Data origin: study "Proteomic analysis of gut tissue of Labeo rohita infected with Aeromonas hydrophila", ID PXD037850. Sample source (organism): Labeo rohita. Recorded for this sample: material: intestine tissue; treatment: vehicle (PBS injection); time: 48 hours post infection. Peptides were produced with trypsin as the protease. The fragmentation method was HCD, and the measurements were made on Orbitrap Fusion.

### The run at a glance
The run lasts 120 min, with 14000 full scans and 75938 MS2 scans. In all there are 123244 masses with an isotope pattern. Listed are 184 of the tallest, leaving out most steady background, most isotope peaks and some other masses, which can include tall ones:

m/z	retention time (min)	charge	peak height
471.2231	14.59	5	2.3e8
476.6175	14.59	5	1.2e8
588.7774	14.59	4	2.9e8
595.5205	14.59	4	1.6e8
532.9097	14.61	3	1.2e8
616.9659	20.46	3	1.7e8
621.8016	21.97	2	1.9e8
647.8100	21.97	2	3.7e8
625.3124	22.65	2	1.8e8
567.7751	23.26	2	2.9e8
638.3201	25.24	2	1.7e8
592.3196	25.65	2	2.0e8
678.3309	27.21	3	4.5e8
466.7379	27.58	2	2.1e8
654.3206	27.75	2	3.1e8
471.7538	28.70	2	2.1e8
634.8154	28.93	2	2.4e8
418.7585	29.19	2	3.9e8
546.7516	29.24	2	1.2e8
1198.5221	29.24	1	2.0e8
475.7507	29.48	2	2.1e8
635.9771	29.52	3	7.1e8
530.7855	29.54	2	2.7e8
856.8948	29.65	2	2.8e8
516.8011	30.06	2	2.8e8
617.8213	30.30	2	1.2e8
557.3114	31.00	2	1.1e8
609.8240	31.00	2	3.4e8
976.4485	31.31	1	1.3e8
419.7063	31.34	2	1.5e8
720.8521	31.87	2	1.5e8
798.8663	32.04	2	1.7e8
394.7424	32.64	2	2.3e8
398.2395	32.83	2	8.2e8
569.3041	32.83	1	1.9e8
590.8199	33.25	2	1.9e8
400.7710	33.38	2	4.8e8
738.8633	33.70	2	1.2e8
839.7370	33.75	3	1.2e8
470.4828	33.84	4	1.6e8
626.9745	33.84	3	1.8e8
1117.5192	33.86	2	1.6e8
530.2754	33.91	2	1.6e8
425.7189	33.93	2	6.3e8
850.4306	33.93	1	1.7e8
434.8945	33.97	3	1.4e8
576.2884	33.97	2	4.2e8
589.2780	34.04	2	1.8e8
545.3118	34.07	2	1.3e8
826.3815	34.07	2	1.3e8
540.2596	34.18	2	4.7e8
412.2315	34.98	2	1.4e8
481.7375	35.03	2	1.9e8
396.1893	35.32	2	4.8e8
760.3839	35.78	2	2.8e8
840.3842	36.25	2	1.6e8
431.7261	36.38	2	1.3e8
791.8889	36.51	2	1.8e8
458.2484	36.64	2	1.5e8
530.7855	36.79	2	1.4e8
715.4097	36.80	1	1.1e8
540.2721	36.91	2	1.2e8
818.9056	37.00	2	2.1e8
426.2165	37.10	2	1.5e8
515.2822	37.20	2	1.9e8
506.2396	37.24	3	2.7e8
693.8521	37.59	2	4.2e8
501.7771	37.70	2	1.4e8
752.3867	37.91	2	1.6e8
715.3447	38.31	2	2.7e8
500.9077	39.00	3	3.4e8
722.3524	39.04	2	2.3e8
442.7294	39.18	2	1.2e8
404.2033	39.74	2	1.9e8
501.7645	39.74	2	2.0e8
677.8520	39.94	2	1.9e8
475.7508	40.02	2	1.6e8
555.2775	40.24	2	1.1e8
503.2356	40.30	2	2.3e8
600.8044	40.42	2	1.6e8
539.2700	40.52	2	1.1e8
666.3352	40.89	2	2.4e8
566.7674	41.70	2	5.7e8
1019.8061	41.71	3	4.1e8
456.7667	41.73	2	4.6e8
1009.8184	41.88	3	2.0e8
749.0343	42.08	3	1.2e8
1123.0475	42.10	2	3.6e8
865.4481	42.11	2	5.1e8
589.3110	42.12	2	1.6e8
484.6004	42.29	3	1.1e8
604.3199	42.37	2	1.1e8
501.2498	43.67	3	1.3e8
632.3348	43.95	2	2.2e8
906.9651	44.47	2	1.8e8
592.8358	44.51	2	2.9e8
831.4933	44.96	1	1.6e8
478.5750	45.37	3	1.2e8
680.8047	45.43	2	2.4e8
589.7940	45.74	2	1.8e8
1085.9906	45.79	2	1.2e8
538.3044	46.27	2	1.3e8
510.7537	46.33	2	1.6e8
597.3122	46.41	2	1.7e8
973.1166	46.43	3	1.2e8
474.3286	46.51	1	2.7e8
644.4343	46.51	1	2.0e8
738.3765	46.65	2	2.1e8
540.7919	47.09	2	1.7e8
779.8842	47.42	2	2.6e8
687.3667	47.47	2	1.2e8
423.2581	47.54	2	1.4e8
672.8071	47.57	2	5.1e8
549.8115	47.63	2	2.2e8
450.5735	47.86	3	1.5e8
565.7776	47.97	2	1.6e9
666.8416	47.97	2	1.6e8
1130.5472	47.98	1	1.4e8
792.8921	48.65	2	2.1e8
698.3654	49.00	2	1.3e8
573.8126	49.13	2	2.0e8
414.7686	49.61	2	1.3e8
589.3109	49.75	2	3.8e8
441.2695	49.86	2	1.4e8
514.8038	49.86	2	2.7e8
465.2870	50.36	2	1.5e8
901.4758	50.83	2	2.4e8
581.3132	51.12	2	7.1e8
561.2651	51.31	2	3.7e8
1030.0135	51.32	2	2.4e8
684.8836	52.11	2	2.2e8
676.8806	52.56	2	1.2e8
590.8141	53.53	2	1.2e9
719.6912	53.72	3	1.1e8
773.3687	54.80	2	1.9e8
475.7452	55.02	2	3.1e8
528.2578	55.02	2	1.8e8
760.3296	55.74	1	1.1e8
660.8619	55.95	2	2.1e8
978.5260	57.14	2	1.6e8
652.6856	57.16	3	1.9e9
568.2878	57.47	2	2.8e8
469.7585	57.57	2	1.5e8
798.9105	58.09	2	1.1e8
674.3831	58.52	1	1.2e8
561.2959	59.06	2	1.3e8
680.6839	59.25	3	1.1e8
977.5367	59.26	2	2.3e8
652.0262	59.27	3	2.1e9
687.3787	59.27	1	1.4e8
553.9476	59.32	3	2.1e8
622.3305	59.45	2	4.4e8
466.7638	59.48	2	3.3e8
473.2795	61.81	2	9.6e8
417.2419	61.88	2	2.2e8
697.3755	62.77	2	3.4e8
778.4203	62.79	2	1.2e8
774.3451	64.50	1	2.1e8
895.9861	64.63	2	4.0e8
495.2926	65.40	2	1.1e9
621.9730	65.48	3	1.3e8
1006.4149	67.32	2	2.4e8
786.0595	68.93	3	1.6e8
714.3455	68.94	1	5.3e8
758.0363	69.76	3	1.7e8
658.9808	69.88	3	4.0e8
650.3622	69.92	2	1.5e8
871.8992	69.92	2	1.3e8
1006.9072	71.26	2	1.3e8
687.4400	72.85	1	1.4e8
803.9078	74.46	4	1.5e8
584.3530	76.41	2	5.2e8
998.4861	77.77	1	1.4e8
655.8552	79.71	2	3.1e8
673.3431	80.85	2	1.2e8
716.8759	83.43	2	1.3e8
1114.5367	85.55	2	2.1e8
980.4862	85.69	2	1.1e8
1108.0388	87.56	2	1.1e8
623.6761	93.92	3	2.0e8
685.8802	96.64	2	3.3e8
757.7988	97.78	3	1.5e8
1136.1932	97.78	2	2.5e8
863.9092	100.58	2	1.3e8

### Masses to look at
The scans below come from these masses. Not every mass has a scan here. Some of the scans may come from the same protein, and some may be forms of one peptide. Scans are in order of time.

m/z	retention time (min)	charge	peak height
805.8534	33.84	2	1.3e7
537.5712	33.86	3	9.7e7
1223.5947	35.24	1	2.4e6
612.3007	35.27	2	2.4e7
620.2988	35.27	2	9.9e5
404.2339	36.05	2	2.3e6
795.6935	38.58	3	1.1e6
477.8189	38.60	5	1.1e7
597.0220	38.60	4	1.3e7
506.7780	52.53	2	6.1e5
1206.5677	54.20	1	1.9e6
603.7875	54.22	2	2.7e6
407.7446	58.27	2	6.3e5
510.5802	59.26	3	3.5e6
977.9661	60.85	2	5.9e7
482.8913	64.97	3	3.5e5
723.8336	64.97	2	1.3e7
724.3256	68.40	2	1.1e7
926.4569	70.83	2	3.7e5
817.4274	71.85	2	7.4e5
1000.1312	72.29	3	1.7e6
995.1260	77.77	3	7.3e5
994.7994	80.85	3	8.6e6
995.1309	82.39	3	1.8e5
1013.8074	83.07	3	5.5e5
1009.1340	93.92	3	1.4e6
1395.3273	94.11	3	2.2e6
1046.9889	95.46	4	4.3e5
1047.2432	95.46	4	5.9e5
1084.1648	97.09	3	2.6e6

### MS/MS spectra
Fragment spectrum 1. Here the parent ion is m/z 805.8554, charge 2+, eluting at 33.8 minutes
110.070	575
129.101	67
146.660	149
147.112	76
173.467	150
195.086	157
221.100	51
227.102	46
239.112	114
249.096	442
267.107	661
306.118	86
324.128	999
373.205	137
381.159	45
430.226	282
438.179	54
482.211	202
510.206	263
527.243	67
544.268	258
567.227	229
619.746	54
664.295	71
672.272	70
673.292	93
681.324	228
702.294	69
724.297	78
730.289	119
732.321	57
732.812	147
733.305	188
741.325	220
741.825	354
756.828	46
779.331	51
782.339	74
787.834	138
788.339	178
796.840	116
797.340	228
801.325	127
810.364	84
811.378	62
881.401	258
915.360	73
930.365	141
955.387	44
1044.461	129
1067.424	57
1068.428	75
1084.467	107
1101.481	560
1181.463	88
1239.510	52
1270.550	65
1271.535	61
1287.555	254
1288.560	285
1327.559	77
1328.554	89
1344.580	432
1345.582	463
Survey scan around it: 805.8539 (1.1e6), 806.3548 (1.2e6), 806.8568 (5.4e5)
Best hit: [+42.0106]-SHGWGYAEHNGPEK, secure
From: Carbonic anhydrase (H4Q32_019997, A0ABQ8LGS8)
Matched peaks: 110.070 (Imm-H); 129.101 (y1-H2O); 147.112 (y1); 195.086 (int HG); 227.102 (int PE); 239.112 (a2); 249.096 (b2-H2O); 267.107 (b2); 306.118 (b3-H2O); 324.128 (b3); 373.205 (y3); 430.226 (y4); 482.211 (a4); 510.206 (b4); 527.243 (y5-NH3); 544.268 (y5); 567.227 (b5); 619.746 (b11(2+)); 664.295 (y6-NH3); 681.324 (y6); 702.294 (a6); 730.289 (b6); 732.321 (y13-H2O(2+)); 732.812 (y13-NH3(2+)); 741.325 (y13(2+)); 741.825 (y13(2+) iso1); 796.840 (parent-H2O(2+)); 797.340 (parent-NH3(2+)); 801.325 (b7); 810.364 (y7); 881.401 (y8); 930.365 (b8); 1044.461 (y9); 1067.424 (b9); 1068.428 (b9 iso1); 1084.467 (y10-NH3); 1101.481 (y10); 1181.463 (b10); 1270.550 (y11-NH3); 1287.555 (y11); 1288.560 (y11 iso1); 1327.559 (y12-NH3); 1328.554 (y12-NH3 iso1); 1344.580 (y12); 1345.582 (y12 iso1)

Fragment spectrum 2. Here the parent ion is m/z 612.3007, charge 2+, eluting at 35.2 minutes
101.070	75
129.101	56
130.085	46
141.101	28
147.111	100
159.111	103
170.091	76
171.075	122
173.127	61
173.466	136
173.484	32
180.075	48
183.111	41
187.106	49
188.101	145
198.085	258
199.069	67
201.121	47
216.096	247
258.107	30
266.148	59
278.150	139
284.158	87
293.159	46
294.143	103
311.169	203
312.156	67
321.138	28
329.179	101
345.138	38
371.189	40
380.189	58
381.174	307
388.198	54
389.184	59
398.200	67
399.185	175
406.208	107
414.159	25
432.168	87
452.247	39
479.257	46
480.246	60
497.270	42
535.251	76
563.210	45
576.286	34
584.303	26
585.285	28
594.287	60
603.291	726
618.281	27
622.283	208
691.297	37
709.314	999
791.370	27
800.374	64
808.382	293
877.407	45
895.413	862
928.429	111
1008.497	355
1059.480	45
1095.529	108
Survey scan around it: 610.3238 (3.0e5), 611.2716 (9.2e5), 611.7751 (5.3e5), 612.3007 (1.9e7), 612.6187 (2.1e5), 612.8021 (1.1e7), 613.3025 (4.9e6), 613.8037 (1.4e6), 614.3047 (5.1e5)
Best hit: QSISVSSEQMK, secure
From: Carbonic anhydrase (H4Q32_019997, A0ABQ8LGS8)
Matched peaks: 101.070 (a1); 129.101 (y1-H2O); 130.085 (y1-NH3); 147.111 (y1); 159.111 (int SV-CO); 173.127 (int SI-CO); 183.111 (int SI-H2O); 187.106 (int SV); 188.101 (a2); 198.085 (b2-H2O); 199.069 (b2-NH3); 201.121 (int SI); 216.096 (b2); 258.107 (int EQ); 278.150 (y2); 311.169 (b3-H2O); 312.156 (b3-NH3); 329.179 (b3); 345.138 (int SEQ); 388.198 (y3-H2O); 389.184 (y3-NH3); 398.200 (b4-H2O); 399.185 (b4-NH3); 406.208 (y3); 432.168 (int SSEQ); 497.270 (b5-H2O); 535.251 (y4); 584.303 (b6-H2O); 585.285 (b6-NH3); 603.291 (parent-H2O(2+)); 622.283 (y5); 691.297 (y6-H2O); 709.314 (y6); 800.374 (b8-H2O); 808.382 (y7); 877.407 (y8-H2O); 895.413 (y8); 928.429 (b9-H2O); 1008.497 (y9); 1059.480 (b10-H2O); 1095.529 (y10)

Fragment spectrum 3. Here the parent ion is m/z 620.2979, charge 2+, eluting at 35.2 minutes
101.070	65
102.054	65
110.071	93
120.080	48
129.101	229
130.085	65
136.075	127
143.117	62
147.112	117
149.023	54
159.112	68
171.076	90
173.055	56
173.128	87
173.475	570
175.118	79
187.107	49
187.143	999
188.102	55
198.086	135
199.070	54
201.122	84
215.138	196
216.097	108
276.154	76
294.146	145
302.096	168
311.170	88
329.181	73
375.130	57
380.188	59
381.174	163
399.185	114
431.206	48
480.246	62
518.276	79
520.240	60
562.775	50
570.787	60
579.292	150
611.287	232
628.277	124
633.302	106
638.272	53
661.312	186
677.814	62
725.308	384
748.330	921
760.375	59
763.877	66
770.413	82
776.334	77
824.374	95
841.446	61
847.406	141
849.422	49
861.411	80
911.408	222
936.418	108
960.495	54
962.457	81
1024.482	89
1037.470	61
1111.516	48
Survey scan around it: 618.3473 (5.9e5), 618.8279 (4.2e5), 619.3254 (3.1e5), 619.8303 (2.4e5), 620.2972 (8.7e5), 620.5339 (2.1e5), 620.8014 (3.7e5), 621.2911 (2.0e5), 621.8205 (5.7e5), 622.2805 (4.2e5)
Relative to scan 2, this peptide measures about 15.99 Da heavier. The peaks in common include that scan's b2, b3 and y1. Moved by the same mass: scan 2's y2 to 294.146, y5 to 638.272, y6 to 725.308, y7 to 824.374, y8 to 911.408.
Best hit: QSISVSSEQM[+15.9949]K, secure
From: Carbonic anhydrase (H4Q32_019997, A0ABQ8LGS8)
Matched peaks: 101.070 (a1); 102.054 (Imm-E); 129.101 (y1-H2O); 130.085 (y1-NH3); 147.112 (y1); 188.102 (a2); 198.086 (b2-H2O); 199.070 (b2-NH3); 216.097 (b2); 294.146 (y2); 311.170 (b3-H2O); 329.181 (b3); 399.185 (b4-NH3); 611.287 (parent-H2O(2+)); 638.272 (y5); 661.312 (y6-CH4SO); 725.308 (y6); 760.375 (y7-CH4SO); 824.374 (y7); 847.406 (y8-CH4SO); 911.408 (y8); 960.495 (y9-CH4SO); 1024.482 (y9); 1111.516 (y10)

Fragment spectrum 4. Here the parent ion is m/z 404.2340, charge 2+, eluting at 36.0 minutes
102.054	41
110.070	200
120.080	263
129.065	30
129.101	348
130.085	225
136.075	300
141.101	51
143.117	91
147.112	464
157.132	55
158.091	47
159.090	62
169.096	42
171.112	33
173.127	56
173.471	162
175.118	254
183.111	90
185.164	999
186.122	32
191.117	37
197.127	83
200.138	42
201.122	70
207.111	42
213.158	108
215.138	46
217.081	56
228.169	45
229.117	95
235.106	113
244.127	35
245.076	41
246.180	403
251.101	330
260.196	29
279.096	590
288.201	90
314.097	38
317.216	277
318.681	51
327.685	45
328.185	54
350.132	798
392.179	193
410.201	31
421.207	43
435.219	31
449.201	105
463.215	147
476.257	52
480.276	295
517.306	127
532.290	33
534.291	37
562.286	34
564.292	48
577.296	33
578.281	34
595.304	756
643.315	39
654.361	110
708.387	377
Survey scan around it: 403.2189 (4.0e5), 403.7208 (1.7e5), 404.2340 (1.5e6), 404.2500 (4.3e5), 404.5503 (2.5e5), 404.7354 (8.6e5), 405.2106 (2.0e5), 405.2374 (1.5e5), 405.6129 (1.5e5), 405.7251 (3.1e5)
Best hit: VIDYAVK, secure
From: Electron transfer flavoprotein subunit beta (H4Q32_017152, A0ABQ8LW71)
Matched peaks: 129.101 (y1-H2O); 130.085 (y1-NH3); 136.075 (Imm-Y); 143.117 (int AV-CO); 147.112 (y1); 171.112 (int AV); 185.164 (a2); 201.122 (int ID-CO); 207.111 (int YA-CO); 213.158 (b2); 228.169 (y2-H2O); 229.117 (int ID); 235.106 (int YA); 246.180 (y2); 251.101 (int DY-CO); 279.096 (int DY); 317.216 (y3); 328.185 (b3); 350.132 (int DYA); 392.179 (int IDY); 449.201 (int DYAV); 463.215 (int IDYA); 480.276 (y4); 534.291 (a5); 562.286 (b5); 577.296 (y5-H2O); 578.281 (y5-NH3); 595.304 (y5); 708.387 (y6)

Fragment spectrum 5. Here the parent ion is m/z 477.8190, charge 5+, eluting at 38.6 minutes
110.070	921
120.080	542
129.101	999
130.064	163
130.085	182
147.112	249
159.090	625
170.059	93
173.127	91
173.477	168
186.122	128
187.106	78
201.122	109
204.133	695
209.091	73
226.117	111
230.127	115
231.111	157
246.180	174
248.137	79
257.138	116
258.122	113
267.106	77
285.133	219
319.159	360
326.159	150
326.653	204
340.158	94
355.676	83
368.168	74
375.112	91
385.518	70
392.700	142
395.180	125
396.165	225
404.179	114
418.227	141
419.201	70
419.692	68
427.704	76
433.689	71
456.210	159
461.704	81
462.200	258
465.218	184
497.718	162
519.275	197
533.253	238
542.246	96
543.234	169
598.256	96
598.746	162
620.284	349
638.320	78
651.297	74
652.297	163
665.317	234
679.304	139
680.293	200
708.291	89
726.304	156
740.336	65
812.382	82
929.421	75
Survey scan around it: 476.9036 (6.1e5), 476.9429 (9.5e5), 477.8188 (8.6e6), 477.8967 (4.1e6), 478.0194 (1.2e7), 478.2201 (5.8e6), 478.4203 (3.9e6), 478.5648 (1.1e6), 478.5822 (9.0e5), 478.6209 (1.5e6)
Best hit: QFHFHWGASDDKGSEHTVDGK, probable
From: Carbonic anhydrase (H4Q32_019997, A0ABQ8LGS8)
Matched peaks: 110.070 (Imm-H); 120.080 (Imm-F); 129.101 (y1-H2O); 130.085 (y1-NH3); 147.112 (y1); 159.090 (Imm-W); 173.127 (int TV-CO); 186.122 (y2-H2O); 187.106 (y2-NH3); 201.122 (int TV); 204.133 (y2); 248.137 (a2); 257.138 (int FH-CO); 258.122 (b2-H2O); 267.106 (int EH); 285.133 (int FH); 319.159 (y3); 340.158 (b5-H2O(2+)); 395.180 (b3-H2O); 396.165 (b3-NH3); 418.227 (y4); 427.704 (y8-H2O(2+)); 433.689 (b6-NH3(2+)); 456.210 (y9-H2O(2+)); 461.704 (b7-H2O(2+)); 462.200 (b7-NH3(2+)); 465.218 (y9(2+)); 497.718 (b8-NH3(2+)); 519.275 (y5); 542.246 (b4-H2O); 543.234 (b4-NH3); 598.256 (b10-H2O(2+)); 598.746 (b10-NH3(2+)); 638.320 (y6-H2O); 679.304 (b5-H2O); 680.293 (b5-NH3); 929.421 (y9)

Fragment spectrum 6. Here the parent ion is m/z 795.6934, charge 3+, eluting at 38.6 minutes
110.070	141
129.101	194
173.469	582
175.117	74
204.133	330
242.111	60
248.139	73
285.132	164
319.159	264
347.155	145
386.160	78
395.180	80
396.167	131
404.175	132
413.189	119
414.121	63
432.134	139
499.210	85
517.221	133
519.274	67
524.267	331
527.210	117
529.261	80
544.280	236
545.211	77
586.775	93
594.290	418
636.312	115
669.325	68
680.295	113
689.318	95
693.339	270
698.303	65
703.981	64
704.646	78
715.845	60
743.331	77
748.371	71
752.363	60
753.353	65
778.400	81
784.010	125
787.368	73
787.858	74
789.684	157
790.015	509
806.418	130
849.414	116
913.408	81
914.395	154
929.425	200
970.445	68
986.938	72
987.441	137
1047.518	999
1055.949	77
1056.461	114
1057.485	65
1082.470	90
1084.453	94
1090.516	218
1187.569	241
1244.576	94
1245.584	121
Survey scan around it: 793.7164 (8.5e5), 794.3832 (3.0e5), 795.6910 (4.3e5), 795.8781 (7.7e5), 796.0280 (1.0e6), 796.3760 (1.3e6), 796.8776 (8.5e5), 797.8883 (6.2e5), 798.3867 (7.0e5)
Same neutral mass as scan 5, in a different charge state and at about the same time. Shared peaks include scan 5's y2, y3, y5 and y9.
Best hit: QFHFHWGASDDKGSEHTVDGK, probable
From: Carbonic anhydrase (H4Q32_019997, A0ABQ8LGS8)
Matched peaks: 110.070 (Imm-H); 129.101 (y1-H2O); 204.133 (y2); 248.139 (a2); 319.159 (y3); 395.180 (b3-H2O); 396.167 (b3-NH3); 413.189 (b3); 519.274 (y5); 529.261 (y10(2+)); 586.775 (y11(2+)); 680.295 (b5-NH3); 703.981 (y19(3+)); 789.684 (parent-H2O(3+)); 790.015 (parent-NH3(3+)); 913.408 (y17(2+)); 929.425 (y9); 986.938 (y18(2+)); 987.441 (y18(2+) iso1); 1082.470 (b19-H2O(2+))

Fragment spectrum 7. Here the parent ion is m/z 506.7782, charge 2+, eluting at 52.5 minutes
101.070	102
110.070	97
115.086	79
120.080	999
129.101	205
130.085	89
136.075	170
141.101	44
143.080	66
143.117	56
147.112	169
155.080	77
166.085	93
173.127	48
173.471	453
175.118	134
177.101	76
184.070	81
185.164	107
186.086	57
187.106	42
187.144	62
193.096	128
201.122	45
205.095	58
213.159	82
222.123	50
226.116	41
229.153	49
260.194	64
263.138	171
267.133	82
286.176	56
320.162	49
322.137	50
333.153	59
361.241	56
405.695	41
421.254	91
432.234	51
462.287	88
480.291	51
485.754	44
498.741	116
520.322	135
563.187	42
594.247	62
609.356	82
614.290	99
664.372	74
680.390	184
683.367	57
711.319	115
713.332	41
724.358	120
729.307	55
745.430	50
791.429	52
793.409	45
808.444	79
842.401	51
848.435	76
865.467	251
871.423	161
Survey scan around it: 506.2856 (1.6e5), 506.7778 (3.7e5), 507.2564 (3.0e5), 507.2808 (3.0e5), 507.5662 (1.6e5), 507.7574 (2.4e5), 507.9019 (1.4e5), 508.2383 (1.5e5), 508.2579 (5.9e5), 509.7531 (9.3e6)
Best hit: FGQAFTTLK, secure
From: D-aspartate oxidase (H4Q32_010751, A0ABQ8LTZ8)
Matched peaks: 101.070 (Imm-Q); 120.080 (Imm-F); 129.101 (y1-H2O); 130.085 (y1-NH3); 147.112 (y1); 177.101 (a2); 205.095 (b2); 260.194 (y2); 333.153 (b3); 361.241 (y3); 462.287 (y4); 609.356 (y5); 680.390 (y6); 791.429 (y7-NH3); 808.444 (y7); 865.467 (y8)

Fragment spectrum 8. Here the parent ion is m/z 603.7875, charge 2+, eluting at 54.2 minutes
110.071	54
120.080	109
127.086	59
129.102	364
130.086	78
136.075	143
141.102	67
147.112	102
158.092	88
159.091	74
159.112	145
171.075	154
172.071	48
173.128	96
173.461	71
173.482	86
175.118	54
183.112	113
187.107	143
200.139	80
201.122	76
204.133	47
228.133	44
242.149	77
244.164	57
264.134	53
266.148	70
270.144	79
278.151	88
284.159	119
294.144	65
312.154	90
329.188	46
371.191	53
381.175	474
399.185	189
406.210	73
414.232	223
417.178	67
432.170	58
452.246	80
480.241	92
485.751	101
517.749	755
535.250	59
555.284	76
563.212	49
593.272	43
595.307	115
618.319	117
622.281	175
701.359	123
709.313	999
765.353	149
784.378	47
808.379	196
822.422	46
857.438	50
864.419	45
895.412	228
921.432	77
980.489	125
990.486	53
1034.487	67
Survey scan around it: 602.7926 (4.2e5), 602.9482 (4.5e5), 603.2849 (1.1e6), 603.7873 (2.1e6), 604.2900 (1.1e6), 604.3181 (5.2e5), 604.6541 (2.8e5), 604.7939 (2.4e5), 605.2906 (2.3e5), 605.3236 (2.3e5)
Against scan 2, the neutral mass is about 17.03 Da lighter. The peaks in common include that scan's y1, y2, y3, y4, y5, y6, y7 and y8. Shifted by that mass: scan 2's b3 to 312.154.
Best hit: [-17.0265]-QSISVSSEQMK, secure
From: Carbonic anhydrase (H4Q32_019997, A0ABQ8LGS8)
Matched peaks: 129.102 (y1-H2O); 130.086 (y1-NH3); 147.112 (y1); 159.112 (int SV-CO); 171.075 (a2); 173.128 (int SI-CO); 183.112 (int SI-H2O); 187.107 (int SV); 201.122 (int SI); 278.151 (y2); 284.159 (a3); 294.144 (b3-H2O); 312.154 (b3); 371.191 (a4); 381.175 (b4-H2O); 399.185 (b4); 406.210 (y3); 432.170 (int SSEQ); 480.241 (b5-H2O); 535.250 (y4); 622.281 (y5); 709.313 (y6); 808.379 (y7); 895.412 (y8); 990.486 (y9-H2O)

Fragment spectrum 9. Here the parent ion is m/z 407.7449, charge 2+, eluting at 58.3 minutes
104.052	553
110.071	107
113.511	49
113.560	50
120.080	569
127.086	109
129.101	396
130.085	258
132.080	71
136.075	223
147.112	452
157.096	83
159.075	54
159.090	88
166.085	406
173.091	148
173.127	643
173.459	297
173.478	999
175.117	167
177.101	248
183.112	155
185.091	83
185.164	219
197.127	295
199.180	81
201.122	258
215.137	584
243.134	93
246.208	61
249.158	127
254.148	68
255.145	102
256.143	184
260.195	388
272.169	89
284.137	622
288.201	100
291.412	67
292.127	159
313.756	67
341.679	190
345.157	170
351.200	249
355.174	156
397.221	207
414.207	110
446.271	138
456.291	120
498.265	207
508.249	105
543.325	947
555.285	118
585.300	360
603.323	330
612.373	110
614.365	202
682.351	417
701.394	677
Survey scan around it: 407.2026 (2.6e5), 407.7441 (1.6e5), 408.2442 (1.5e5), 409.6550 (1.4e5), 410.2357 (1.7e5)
Best hit: ISAPWLK, secure
From: D-aspartate oxidase (H4Q32_010751, A0ABQ8LTZ8)
Matched peaks: 129.101 (y1-H2O); 130.085 (y1-NH3); 147.112 (y1); 159.090 (Imm-W); 173.127 (a2); 183.112 (b2-H2O); 201.122 (b2); 254.148 (b3-H2O); 260.195 (y2); 272.169 (y4(2+)); 351.200 (y6(2+)); 355.174 (int APW); 397.221 (int PWL); 446.271 (y3); 543.325 (y4); 555.285 (b5); 614.365 (y5); 701.394 (y6)

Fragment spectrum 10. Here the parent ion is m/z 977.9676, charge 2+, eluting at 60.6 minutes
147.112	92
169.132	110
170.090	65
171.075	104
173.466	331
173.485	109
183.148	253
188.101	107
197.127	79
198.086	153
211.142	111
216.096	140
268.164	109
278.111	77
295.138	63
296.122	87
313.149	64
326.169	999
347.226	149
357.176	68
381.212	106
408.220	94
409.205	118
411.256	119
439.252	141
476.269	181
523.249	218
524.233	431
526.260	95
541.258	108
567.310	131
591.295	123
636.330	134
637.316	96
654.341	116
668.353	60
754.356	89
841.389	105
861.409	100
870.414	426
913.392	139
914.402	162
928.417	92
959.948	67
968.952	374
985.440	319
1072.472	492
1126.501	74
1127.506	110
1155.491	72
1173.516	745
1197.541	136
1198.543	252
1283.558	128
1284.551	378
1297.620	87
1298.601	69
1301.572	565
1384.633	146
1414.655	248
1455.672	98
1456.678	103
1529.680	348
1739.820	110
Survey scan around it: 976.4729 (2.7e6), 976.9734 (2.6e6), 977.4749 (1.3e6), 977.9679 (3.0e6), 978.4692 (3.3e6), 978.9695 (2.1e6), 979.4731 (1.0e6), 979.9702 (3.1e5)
Best hit: QSPIDIQTSGSSYDESLK, secure
From: Carbonic anhydrase (H4Q32_019997, A0ABQ8LGS8)
Matched peaks: 147.112 (y1); 183.148 (int PI-CO); 188.101 (a2); 198.086 (b2-H2O); 211.142 (int PI); 216.096 (b2); 295.138 (b3-H2O); 296.122 (b3-NH3); 313.149 (b3); 326.169 (int PID); 347.226 (y3); 357.176 (int DIQ); 408.220 (b4-H2O); 409.205 (b4-NH3); 439.252 (int PIDI); 476.269 (y4); 523.249 (b5-H2O); 524.233 (b5-NH3); 541.258 (b5); 567.310 (int PIDIQ); 591.295 (y5); 636.330 (b6-H2O); 637.316 (b6-NH3); 654.341 (b6); 668.353 (int PIDIQT); 754.356 (y6); 841.389 (y7); 861.409 (y16-H2O(2+)); 870.414 (y16(2+)); 928.417 (y8); 968.952 (parent-H2O(2+)); 985.440 (y9); 1072.472 (y10); 1173.516 (y11); 1283.558 (y12-H2O); 1284.551 (y12-NH3); 1301.572 (y12); 1414.655 (y13); 1529.680 (y14); 1739.820 (y16)
Further peaks fit a co-eluting peptide: VSDPVASVANVSNADYSTR, 2+, precursor 976.47. Ions: 526.260 (y4); 913.392 (y8); 1126.501 (y10); 1197.541 (y11)

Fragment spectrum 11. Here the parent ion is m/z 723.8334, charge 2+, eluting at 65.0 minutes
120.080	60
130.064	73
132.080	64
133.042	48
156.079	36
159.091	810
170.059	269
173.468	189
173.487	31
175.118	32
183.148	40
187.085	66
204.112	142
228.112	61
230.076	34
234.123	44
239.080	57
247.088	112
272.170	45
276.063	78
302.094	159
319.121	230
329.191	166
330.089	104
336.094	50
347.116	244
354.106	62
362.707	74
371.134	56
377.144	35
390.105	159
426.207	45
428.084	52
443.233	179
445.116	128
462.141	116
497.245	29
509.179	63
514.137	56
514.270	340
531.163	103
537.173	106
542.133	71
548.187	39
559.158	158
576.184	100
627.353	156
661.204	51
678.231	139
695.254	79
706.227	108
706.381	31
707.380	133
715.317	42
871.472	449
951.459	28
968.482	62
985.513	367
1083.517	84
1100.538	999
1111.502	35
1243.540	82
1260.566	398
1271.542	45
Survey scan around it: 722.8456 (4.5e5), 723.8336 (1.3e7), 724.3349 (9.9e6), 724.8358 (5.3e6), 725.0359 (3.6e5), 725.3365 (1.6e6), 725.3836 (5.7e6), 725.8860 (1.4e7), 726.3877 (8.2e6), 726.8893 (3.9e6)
Best hit: WC[+57.0215]DNFPIANGPR, secure
From: Carbonic anhydrase (H4Q32_019997, A0ABQ8LGS8)
Matched peaks: 120.080 (Imm-F); 133.042 (Imm-C(cam)); 159.091 (Imm-W); 175.118 (y1); 230.076 (int DN); 272.170 (y2); 276.063 (int C[+57.0215]D); 319.121 (a2); 329.191 (y3); 347.116 (b2); 362.707 (y7(2+)); 377.144 (int DNF); 390.105 (int C[+57.0215]DN); 426.207 (y4-NH3); 443.233 (y4); 462.141 (b3); 497.245 (y5-NH3); 514.270 (y5); 537.173 (int C[+57.0215]DNF); 548.187 (a4); 559.158 (b4-NH3); 576.184 (b4); 627.353 (y6); 706.227 (b5-NH3); 707.380 (y7-NH3); 715.317 (parent-NH3(2+)); 871.472 (y8); 968.482 (y9-NH3); 985.513 (y9); 1083.517 (y10-NH3); 1100.538 (y10); 1243.540 (y11-NH3); 1260.566 (y11)

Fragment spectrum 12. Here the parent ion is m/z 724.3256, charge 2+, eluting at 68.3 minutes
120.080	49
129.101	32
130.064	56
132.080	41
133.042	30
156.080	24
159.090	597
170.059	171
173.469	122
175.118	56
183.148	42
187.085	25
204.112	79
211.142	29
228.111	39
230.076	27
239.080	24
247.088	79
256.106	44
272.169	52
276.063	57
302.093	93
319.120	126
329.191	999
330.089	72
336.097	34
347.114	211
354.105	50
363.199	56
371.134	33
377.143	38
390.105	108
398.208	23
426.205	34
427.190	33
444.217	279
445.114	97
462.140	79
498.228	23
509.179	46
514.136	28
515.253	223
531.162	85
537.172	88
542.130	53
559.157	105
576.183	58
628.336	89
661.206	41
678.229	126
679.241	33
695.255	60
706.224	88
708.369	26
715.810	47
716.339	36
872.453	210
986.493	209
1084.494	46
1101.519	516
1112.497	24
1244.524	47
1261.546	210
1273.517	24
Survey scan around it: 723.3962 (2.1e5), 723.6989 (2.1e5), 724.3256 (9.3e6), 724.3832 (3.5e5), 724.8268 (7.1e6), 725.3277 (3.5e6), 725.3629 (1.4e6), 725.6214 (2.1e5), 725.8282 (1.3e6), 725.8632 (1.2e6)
Compared with scan 11, this peptide measures about 0.98 Da heavier. The peaks in common include that scan's b2, b3, b4, y1, y2 and y3. Shifted by that mass, divided by the ion's charge: that scan's y4 to 444.217, y5 to 515.253, y6 to 628.336, y7(2+) to 363.199, y8 to 872.453.
Best hit: WC[+57.0215]DNFPIAN[+0.9840]GPR, secure
From: Carbonic anhydrase (H4Q32_019997, A0ABQ8LGS8)
Matched peaks: 120.080 (Imm-F); 133.042 (Imm-C(cam)); 159.090 (Imm-W); 175.118 (y1); 183.148 (int PI-CO); 211.142 (int PI); 230.076 (int DN); 272.169 (y2); 276.063 (int C[+57.0215]D); 319.120 (a2); 329.191 (y3); 347.114 (b2); 363.199 (y7(2+)); 377.143 (int DNF); 390.105 (int C[+57.0215]DN); 426.205 (y4-H2O); 427.190 (y4-NH3); 444.217 (y4); 462.140 (b3); 498.228 (y5-NH3); 515.253 (y5); 537.172 (int C[+57.0215]DNF); 559.157 (b4-NH3); 576.183 (b4); 628.336 (y6); 706.224 (b5-NH3); 708.369 (y7-NH3); 715.810 (parent-NH3(2+)); 872.453 (y8); 986.493 (y9); 1084.494 (y10-NH3); 1101.519 (y10); 1244.524 (y11-NH3); 1261.546 (y11); 1273.517 (b11)

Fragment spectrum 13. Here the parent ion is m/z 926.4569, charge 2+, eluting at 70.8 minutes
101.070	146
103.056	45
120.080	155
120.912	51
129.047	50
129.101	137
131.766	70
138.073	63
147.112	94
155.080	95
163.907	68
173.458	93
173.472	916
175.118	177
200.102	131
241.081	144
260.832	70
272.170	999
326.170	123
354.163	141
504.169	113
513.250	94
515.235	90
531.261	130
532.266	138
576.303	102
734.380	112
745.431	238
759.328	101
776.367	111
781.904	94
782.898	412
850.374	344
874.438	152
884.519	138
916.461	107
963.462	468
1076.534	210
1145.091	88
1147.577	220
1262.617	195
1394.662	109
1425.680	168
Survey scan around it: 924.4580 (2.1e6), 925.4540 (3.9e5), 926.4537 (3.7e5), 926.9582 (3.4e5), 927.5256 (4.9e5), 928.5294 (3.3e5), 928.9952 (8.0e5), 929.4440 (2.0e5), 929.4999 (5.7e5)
Best hit: LAQNYDAILNC[+57.0215]SGLGSR, secure
From: D-aspartate oxidase (H4Q32_010751, A0ABQ8LTZ8)
Matched peaks: 101.070 (Imm-Q); 175.118 (y1); 576.303 (y6); 759.328 (b7-NH3); 776.367 (b7); 850.374 (y8); 963.462 (y9); 1076.534 (y10); 1147.577 (y11); 1262.617 (y12); 1425.680 (y13)

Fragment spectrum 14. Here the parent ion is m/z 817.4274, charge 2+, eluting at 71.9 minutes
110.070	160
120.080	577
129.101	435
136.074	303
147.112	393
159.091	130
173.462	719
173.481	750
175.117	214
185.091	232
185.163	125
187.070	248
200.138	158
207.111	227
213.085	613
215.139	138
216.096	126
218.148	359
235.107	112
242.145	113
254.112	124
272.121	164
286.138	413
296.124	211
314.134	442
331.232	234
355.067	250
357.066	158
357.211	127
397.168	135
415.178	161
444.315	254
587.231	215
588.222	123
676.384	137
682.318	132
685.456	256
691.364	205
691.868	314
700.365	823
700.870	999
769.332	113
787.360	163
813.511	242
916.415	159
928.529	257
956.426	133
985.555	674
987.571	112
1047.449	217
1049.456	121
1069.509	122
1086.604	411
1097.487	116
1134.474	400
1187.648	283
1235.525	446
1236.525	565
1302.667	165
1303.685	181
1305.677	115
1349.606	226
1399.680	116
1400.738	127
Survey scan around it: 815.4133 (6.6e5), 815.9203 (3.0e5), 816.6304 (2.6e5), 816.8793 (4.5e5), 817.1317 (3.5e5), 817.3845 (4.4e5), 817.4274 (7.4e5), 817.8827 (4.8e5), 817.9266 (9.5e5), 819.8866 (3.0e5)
Best hit: FSPDTTGDGAAGILLAK, secure
From: D-aspartate oxidase (H4Q32_010751, A0ABQ8LTZ8)
Matched peaks: 120.080 (Imm-F); 129.101 (y1-H2O); 147.112 (y1); 200.138 (y2-H2O); 207.111 (a2); 218.148 (y2); 235.107 (b2); 296.124 (int PDT-H2O); 314.134 (int PDT); 331.232 (y3); 415.178 (int PDTT); 444.315 (y4); 685.456 (y7); 691.364 (y15-H2O(2+)); 691.868 (y15-NH3(2+)); 700.365 (y15(2+)); 700.870 (y15(2+) iso1); 813.511 (y9); 928.529 (y10); 985.555 (y11); 1086.604 (y12); 1187.648 (y13); 1302.667 (y14)

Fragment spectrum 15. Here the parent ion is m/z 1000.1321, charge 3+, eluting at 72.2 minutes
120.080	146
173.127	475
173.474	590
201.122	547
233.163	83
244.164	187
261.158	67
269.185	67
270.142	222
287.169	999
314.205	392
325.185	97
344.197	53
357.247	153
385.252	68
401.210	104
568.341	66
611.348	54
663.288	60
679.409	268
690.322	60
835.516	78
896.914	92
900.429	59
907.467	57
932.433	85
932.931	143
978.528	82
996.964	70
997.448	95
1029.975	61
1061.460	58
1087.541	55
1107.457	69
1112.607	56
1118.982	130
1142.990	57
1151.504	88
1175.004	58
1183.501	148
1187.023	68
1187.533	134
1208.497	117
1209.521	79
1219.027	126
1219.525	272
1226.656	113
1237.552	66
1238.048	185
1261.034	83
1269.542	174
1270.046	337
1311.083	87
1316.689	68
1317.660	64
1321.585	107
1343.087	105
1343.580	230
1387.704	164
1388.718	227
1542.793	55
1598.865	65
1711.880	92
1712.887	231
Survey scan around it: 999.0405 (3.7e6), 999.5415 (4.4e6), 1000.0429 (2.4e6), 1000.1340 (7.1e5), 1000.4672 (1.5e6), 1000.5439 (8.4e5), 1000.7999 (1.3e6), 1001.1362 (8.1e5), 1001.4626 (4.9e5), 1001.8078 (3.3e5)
Best hit: SLLFTAEDEEAC[+57.0215]C[+57.0215]M[+15.9949]VNNYRPPQPLK, secure
From: Carbonic anhydrase (H4Q32_019997, A0ABQ8LGS8)
Matched peaks: 120.080 (Imm-F); 173.127 (a2); 201.122 (b2); 314.205 (b3); 357.247 (y3); 679.409 (y6); 835.516 (y7); 896.914 (y14(2+)); 900.429 (y15-CH4SO(2+)); 932.433 (y15(2+)); 932.931 (y15(2+) iso1); 996.964 (y16(2+)); 1061.460 (y17(2+)); 1112.607 (y9); 1118.982 (y18(2+)); 1151.504 (y19-CH4SO(2+)); 1175.004 (y19-NH3(2+)); 1183.501 (y19(2+)); 1187.023 (y20-CH4SO(2+)); 1187.533 (y20-CH4SO(2+) iso1); 1219.027 (y20(2+)); 1219.525 (y20(2+) iso1); 1226.656 (y10); 1237.552 (y21-CH4SO(2+)); 1238.048 (y21-CH4SO(2+) iso1); 1261.034 (y21-NH3(2+)); 1269.542 (y21(2+)); 1270.046 (y21(2+) iso1); 1311.083 (y22-CH4SO(2+)); 1321.585 (b22(2+)); 1343.087 (y22(2+)); 1343.580 (y22(2+) iso1)

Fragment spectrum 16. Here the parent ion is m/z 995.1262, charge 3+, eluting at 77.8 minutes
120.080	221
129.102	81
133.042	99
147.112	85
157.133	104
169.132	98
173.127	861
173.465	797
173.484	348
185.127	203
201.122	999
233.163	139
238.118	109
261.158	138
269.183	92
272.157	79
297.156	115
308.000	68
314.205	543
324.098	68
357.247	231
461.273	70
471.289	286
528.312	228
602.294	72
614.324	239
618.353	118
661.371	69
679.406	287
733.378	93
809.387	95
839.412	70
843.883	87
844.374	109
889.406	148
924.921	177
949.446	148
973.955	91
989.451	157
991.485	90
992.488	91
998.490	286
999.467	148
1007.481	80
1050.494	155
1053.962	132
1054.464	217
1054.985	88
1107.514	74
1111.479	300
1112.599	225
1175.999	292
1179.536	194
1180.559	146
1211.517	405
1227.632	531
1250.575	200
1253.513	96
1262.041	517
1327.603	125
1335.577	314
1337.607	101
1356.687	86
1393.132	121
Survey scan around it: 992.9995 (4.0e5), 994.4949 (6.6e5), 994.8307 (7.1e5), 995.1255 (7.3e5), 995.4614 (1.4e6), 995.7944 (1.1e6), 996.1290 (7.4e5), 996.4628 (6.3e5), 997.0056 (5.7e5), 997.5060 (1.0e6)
Compared with scan 15, the neutral mass is about 15.02 Da lighter. The peaks in common include scan 15's b2, b3, y3 and y6. Shifted by that mass, divided by the ion's charge: that scan's y14(2+) to 889.406, y15(2+) to 924.921, y16(2+) to 989.451, y17(2+) to 1053.962, y18(2+) to 1111.479.
Best hit: SLLFTAEDEEAC[+57.0215]C[+57.0215]MVN[+0.9840]NYRPPQPLK, probable or SLLFTAEDEEAC[+57.0215]C[+57.0215]MVNN[+0.9840]YRPPQPLK, outside chance
From: Carbonic anhydrase (H4Q32_019997, A0ABQ8LGS8)
Matched peaks, taking the likeliest candidate: 120.080 (Imm-F); 129.102 (y1-H2O); 133.042 (Imm-C(cam)); 147.112 (y1); 173.127 (a2); 201.122 (b2); 233.163 (int LF-CO); 261.158 (int LF); 314.205 (b3); 357.247 (y3); 461.273 (b4); 614.324 (y10(2+)); 679.406 (y6); 809.387 (y13(2+)); 889.406 (y14(2+)); 924.921 (y15(2+)); 989.451 (y16(2+)); 1053.962 (y17(2+)); 1054.464 (y17(2+) iso1); 1111.479 (y18(2+)); 1175.999 (y19(2+)); 1211.517 (y20(2+)); 1227.632 (y10); 1262.041 (y21(2+)); 1335.577 (y22(2+))

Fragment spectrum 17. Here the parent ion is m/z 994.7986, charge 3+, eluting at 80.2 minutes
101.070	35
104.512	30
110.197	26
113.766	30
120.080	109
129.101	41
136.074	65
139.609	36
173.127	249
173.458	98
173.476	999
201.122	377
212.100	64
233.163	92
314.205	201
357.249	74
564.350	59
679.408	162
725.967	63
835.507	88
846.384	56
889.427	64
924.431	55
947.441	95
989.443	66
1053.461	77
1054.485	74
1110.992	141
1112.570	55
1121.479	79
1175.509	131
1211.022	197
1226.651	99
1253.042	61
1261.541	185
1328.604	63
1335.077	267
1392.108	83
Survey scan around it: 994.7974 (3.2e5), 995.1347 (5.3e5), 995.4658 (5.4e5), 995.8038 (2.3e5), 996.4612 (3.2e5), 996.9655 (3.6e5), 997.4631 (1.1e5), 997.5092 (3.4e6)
Relative to scan 16, this peptide measures about 0.98 Da lighter. The peaks in common include scan 16's b2, b3, y3 and y6. Shifted by that mass, divided by the ion's charge: that scan's y10 to 1226.651, y15(2+) to 924.431, y17(2+) to 1053.461, y18(2+) to 1110.992, y19(2+) to 1175.509.
Best hit: SLLFTAEDEEAC[+57.0215]C[+57.0215]MVNNYRPPQPLK, probable
From: Carbonic anhydrase (H4Q32_019997, A0ABQ8LGS8)
Matched peaks: 101.070 (Imm-Q); 120.080 (Imm-F); 129.101 (y1-H2O); 136.074 (Imm-Y); 173.127 (a2); 201.122 (b2); 314.205 (b3); 357.249 (y3); 679.408 (y6); 835.507 (y7); 924.431 (y15(2+)); 1053.461 (y17(2+)); 1110.992 (y18(2+)); 1175.509 (y19(2+)); 1211.022 (y20(2+)); 1226.651 (y10); 1253.042 (y21-NH3(2+)); 1261.541 (y21(2+)); 1335.077 (y22(2+))

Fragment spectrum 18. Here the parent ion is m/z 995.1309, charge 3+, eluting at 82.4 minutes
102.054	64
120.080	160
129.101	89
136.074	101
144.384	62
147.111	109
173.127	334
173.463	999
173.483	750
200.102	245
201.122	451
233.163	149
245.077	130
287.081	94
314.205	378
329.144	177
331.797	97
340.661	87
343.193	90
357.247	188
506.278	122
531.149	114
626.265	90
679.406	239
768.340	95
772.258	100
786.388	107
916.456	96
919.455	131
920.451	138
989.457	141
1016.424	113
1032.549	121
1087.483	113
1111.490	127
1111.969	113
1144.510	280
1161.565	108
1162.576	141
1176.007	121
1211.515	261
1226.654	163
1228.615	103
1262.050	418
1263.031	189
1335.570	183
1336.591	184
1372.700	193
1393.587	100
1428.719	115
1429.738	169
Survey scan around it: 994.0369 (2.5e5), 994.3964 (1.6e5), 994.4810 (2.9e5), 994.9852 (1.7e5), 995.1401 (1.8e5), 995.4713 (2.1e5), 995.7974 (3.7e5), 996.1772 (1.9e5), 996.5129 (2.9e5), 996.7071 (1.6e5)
Best hit: SLLFTAEDEEAC[+57.0215]C[+57.0215]MVN[+0.9840]NYRPPQPLK, outside chance or SLLFTAEDEEAC[+57.0215]C[+57.0215]MVNN[+0.9840]YRPPQPLK, outside chance
From: Carbonic anhydrase (H4Q32_019997, A0ABQ8LGS8), if the peptide is right
Matched peaks, taking the likeliest candidate: 102.054 (Imm-E); 120.080 (Imm-F); 129.101 (y1-H2O); 136.074 (Imm-Y); 147.111 (y1); 173.127 (a2); 201.122 (b2); 314.205 (b3); 329.144 (int VN[+0.9840]N); 357.247 (y3); 679.406 (y6); 989.457 (y16(2+)); 1111.490 (y18(2+)); 1176.007 (y19(2+)); 1211.515 (y20(2+)); 1262.050 (y21(2+)); 1335.570 (y22(2+))

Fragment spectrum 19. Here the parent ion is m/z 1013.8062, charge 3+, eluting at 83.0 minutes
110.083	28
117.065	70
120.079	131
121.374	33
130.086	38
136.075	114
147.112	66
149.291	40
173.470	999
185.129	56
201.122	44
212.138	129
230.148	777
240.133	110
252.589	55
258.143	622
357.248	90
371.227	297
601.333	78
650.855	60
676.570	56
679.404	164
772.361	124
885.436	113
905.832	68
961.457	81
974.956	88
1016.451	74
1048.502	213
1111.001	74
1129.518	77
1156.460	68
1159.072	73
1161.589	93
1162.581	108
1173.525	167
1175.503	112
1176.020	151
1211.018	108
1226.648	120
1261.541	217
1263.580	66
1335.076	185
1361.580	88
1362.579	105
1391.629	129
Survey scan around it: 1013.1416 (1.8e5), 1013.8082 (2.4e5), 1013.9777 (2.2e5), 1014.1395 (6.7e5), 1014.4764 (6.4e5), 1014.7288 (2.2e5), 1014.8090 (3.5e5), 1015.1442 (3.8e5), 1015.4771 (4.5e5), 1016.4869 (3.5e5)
Best hit: [+57.0215]-SLLFTAEDEEAC[+57.0215]C[+57.0215]MVNNYRPPQPLK, outside chance
From: Carbonic anhydrase (H4Q32_019997, A0ABQ8LGS8), if the peptide is right
Matched peaks: 117.065 (a1); 120.079 (Imm-F); 130.086 (y1-NH3); 136.075 (Imm-Y); 147.112 (y1); 230.148 (a2); 240.133 (b2-H2O); 258.143 (b2); 357.248 (y3); 371.227 (b3); 601.333 (b5-H2O); 679.404 (y6); 1111.001 (y18(2+)); 1175.503 (y19(2+)); 1211.018 (y20(2+)); 1226.648 (y10); 1261.541 (y21(2+)); 1263.580 (b11); 1335.076 (y22(2+)); 1391.629 (y23(2+))

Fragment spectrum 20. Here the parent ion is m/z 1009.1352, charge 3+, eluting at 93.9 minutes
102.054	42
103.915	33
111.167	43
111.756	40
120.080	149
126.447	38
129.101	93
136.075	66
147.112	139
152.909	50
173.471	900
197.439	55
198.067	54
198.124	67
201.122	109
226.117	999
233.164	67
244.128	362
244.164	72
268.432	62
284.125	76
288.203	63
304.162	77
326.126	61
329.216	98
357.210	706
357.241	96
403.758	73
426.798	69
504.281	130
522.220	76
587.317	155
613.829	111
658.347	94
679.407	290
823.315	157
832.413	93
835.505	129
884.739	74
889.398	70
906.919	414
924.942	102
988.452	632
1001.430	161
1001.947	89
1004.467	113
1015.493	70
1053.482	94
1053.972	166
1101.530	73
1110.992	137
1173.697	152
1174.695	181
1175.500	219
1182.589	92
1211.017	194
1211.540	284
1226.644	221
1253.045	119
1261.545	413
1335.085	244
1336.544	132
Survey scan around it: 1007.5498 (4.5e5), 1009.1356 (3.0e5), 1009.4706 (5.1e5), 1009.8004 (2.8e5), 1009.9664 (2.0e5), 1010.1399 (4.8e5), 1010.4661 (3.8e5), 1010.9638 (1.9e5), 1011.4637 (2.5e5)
Against scan 17, the neutral mass is about 43.01 Da heavier. The peaks in common include that scan's y6, y7, y10, y17(2+), y18(2+), y19(2+), y20(2+) and y21(2+). Moved by the same mass: scan 17's b2 to 244.128, b3 to 357.210.
Best hit: [+43.0058]-SLLFTAEDEEAC[+57.0215]C[+57.0215]MVNNYRPPQPLK, probable
From: Carbonic anhydrase (H4Q32_019997, A0ABQ8LGS8)
Matched peaks: 102.054 (Imm-E); 120.080 (Imm-F); 129.101 (y1-H2O); 136.075 (Imm-Y); 147.112 (y1); 226.117 (b2-H2O); 244.128 (b2); 329.216 (a3); 357.210 (b3); 357.241 (y3); 504.281 (b4); 587.317 (b5-H2O); 613.829 (y10(2+)); 658.347 (b6-H2O); 679.407 (y6); 835.505 (y7); 1053.482 (y17(2+)); 1110.992 (y18(2+)); 1175.500 (y19(2+)); 1211.017 (y20(2+)); 1226.644 (y10); 1253.045 (y21-NH3(2+)); 1261.545 (y21(2+)); 1335.085 (b22(2+))

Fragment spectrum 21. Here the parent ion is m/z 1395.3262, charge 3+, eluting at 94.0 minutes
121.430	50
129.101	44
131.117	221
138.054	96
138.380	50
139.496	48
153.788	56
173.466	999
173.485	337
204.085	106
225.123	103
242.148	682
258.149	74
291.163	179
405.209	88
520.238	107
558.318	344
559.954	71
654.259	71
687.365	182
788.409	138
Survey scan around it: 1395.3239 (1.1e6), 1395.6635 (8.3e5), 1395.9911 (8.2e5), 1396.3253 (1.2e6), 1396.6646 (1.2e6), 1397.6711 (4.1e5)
Best hit: LQYDPSTSLDILNNGHSFQVTFADNDDSSTLTEGPISGK, uncertain
From: Carbonic anhydrase (H4Q32_019997, A0ABQ8LGS8), if the peptide is right
Matched peaks: 129.101 (y1-H2O); 225.123 (b2-NH3); 242.148 (b2); 291.163 (y3); 405.209 (b3); 520.238 (b4); 558.318 (y6); 687.365 (y7); 788.409 (y8)

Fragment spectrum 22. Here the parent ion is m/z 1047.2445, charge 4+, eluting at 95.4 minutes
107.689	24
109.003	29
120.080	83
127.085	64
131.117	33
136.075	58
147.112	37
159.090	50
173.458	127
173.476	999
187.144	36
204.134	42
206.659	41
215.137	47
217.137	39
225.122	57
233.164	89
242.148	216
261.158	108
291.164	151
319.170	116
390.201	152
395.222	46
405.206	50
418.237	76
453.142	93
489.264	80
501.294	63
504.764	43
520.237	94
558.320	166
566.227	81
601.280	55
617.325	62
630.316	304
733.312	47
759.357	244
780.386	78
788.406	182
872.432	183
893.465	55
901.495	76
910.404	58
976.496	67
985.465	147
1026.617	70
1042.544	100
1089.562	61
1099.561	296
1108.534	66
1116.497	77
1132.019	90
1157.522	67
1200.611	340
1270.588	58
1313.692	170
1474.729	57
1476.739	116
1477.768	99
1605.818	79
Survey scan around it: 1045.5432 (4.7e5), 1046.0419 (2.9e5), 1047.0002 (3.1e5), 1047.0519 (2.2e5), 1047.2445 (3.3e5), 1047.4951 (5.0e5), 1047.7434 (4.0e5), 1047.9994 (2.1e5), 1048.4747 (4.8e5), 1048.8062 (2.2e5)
Best hit: LQYDPSTSLDILNN[+0.9840]GHSFQVTFADNDDSSTLTEGPISGK at M+1, uncertain or LQYDPSTSLDILNNGHSFQVTFADNDDSSTLTEGPISGK at M+2, outside chance or LQYDPSTSLDILN[+0.9840]NGHSFQVTFADNDDSSTLTEGPISGK at M+1, outside chance or LQYDPSTSLDILNNGHSFQVTFADN[+0.9840]DDSSTLTEGPISGK at M+1, outside chance
From: Carbonic anhydrase (H4Q32_019997, A0ABQ8LGS8)
Matched peaks, taking the likeliest candidate: 120.080 (Imm-F); 136.075 (Imm-Y); 147.112 (y1); 204.134 (y2); 225.122 (b2-NH3); 242.148 (b2); 291.164 (y3); 405.206 (b3); 501.294 (y5); 520.237 (b4); 558.320 (y6); 788.406 (y8); 901.495 (y9); 1089.562 (y11)

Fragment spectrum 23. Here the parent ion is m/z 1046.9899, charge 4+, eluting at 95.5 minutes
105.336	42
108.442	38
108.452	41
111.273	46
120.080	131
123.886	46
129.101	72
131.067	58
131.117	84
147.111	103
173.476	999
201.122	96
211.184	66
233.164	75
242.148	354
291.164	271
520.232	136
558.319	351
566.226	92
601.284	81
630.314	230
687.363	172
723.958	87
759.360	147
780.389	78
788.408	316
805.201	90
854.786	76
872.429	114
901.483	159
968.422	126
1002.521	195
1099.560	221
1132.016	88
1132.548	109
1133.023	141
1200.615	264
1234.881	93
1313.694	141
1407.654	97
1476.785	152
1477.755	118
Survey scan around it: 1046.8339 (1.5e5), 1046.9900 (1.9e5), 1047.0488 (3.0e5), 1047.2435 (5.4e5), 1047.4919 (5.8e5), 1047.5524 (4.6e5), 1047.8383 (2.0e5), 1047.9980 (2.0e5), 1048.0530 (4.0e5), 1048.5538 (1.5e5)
Best hit: LQYDPSTSLDILNN[+0.9840]GHSFQVTFADNDDSSTLTEGPISGK, uncertain or LQYDPSTSLDILNNGHSFQVTFADN[+0.9840]DDSSTLTEGPISGK, outside chance or LQYDPSTSLDILN[+0.9840]NGHSFQVTFADNDDSSTLTEGPISGK, outside chance
From: Carbonic anhydrase (H4Q32_019997, A0ABQ8LGS8), if the peptide is right
Matched peaks, taking the likeliest candidate: 120.080 (Imm-F); 129.101 (y1-H2O); 147.111 (y1); 242.148 (b2); 291.164 (y3); 520.232 (b4); 558.319 (y6); 687.363 (y7); 788.408 (y8); 901.483 (y9); 1002.521 (y10)

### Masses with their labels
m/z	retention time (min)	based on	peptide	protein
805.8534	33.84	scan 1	[+42.0106]-SHGWGYAEHNGPEK	Carbonic anhydrase (A0ABQ8LGS8)
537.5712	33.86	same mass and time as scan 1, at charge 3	[+42.0106]-SHGWGYAEHNGPEK	Carbonic anhydrase (A0ABQ8LGS8)
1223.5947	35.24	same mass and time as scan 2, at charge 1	QSISVSSEQMK	Carbonic anhydrase (A0ABQ8LGS8)
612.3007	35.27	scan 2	QSISVSSEQMK	Carbonic anhydrase (A0ABQ8LGS8)
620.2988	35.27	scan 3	QSISVSSEQM[+15.9949]K	Carbonic anhydrase (A0ABQ8LGS8)
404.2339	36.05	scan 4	VIDYAVK	Electron transfer flavoprotein subunit beta (A0ABQ8LW71)
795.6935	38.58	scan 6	QFHFHWGASDDKGSEHTVDGK	Carbonic anhydrase (A0ABQ8LGS8)
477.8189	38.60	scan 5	QFHFHWGASDDKGSEHTVDGK	Carbonic anhydrase (A0ABQ8LGS8)
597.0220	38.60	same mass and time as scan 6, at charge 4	QFHFHWGASDDKGSEHTVDGK	Carbonic anhydrase (A0ABQ8LGS8)
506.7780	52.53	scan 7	FGQAFTTLK	D-aspartate oxidase (A0ABQ8LTZ8)
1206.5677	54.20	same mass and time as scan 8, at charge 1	[-17.0265]-QSISVSSEQMK	Carbonic anhydrase (A0ABQ8LGS8)
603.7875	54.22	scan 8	[-17.0265]-QSISVSSEQMK	Carbonic anhydrase (A0ABQ8LGS8)
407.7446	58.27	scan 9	ISAPWLK	D-aspartate oxidase (A0ABQ8LTZ8)
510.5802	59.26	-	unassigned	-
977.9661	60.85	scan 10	QSPIDIQTSGSSYDESLK	Carbonic anhydrase (A0ABQ8LGS8)
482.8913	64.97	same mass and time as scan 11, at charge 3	WC[+57.0215]DNFPIANGPR	Carbonic anhydrase (A0ABQ8LGS8)
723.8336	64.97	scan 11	WC[+57.0215]DNFPIANGPR	Carbonic anhydrase (A0ABQ8LGS8)
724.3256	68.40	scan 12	WC[+57.0215]DNFPIAN[+0.9840]GPR	Carbonic anhydrase (A0ABQ8LGS8)
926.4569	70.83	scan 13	LAQNYDAILNC[+57.0215]SGLGSR	D-aspartate oxidase (A0ABQ8LTZ8)
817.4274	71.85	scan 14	FSPDTTGDGAAGILLAK	D-aspartate oxidase (A0ABQ8LTZ8)
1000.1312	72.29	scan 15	SLLFTAEDEEAC[+57.0215]C[+57.0215]M[+15.9949]VNNYRPPQPLK	Carbonic anhydrase (A0ABQ8LGS8)
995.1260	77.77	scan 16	SLLFTAEDEEAC[+57.0215]C[+57.0215]MVN[+0.9840]NYRPPQPLK (site uncertain)	Carbonic anhydrase (A0ABQ8LGS8)
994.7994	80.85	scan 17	SLLFTAEDEEAC[+57.0215]C[+57.0215]MVNNYRPPQPLK	Carbonic anhydrase (A0ABQ8LGS8)
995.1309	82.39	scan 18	SLLFTAEDEEAC[+57.0215]C[+57.0215]MVN[+0.9840]NYRPPQPLK (only a guess)	Carbonic anhydrase (A0ABQ8LGS8), if the peptide is right
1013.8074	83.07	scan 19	[+57.0215]-SLLFTAEDEEAC[+57.0215]C[+57.0215]MVNNYRPPQPLK (only a guess)	Carbonic anhydrase (A0ABQ8LGS8), if the peptide is right
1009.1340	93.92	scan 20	[+43.0058]-SLLFTAEDEEAC[+57.0215]C[+57.0215]MVNNYRPPQPLK	Carbonic anhydrase (A0ABQ8LGS8)
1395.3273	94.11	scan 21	LQYDPSTSLDILNNGHSFQVTFADNDDSSTLTEGPISGK (uncertain)	Carbonic anhydrase (A0ABQ8LGS8), if the peptide is right
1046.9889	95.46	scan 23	LQYDPSTSLDILNN[+0.9840]GHSFQVTFADNDDSSTLTEGPISGK (only a guess)	Carbonic anhydrase (A0ABQ8LGS8), if the peptide is right
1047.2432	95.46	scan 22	LQYDPSTSLDILNN[+0.9840]GHSFQVTFADNDDSSTLTEGPISGK at M+1 (uncertain)	Carbonic anhydrase (A0ABQ8LGS8)
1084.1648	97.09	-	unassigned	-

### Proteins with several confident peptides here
- Scans 1, 2, 3, 5, 6, 8, 10, 11, 12, 15, 16, 17, 20 and 22: 7 peptides of Carbonic anhydrase (H4Q32_019997, A0ABQ8LGS8). These scans cover residues 2-45, 49-87, 92-112, 192-202 and 206-230 of its 297 residues. Scans 18, 19, 21 and 23 may belong here too.
- Scans 7, 9, 13 and 14: 4 peptides of D-aspartate oxidase (H4Q32_010751, A0ABQ8LTZ8). These scans cover residues 38-54, 132-140, 172-188 and 206-212 of its 338 residues.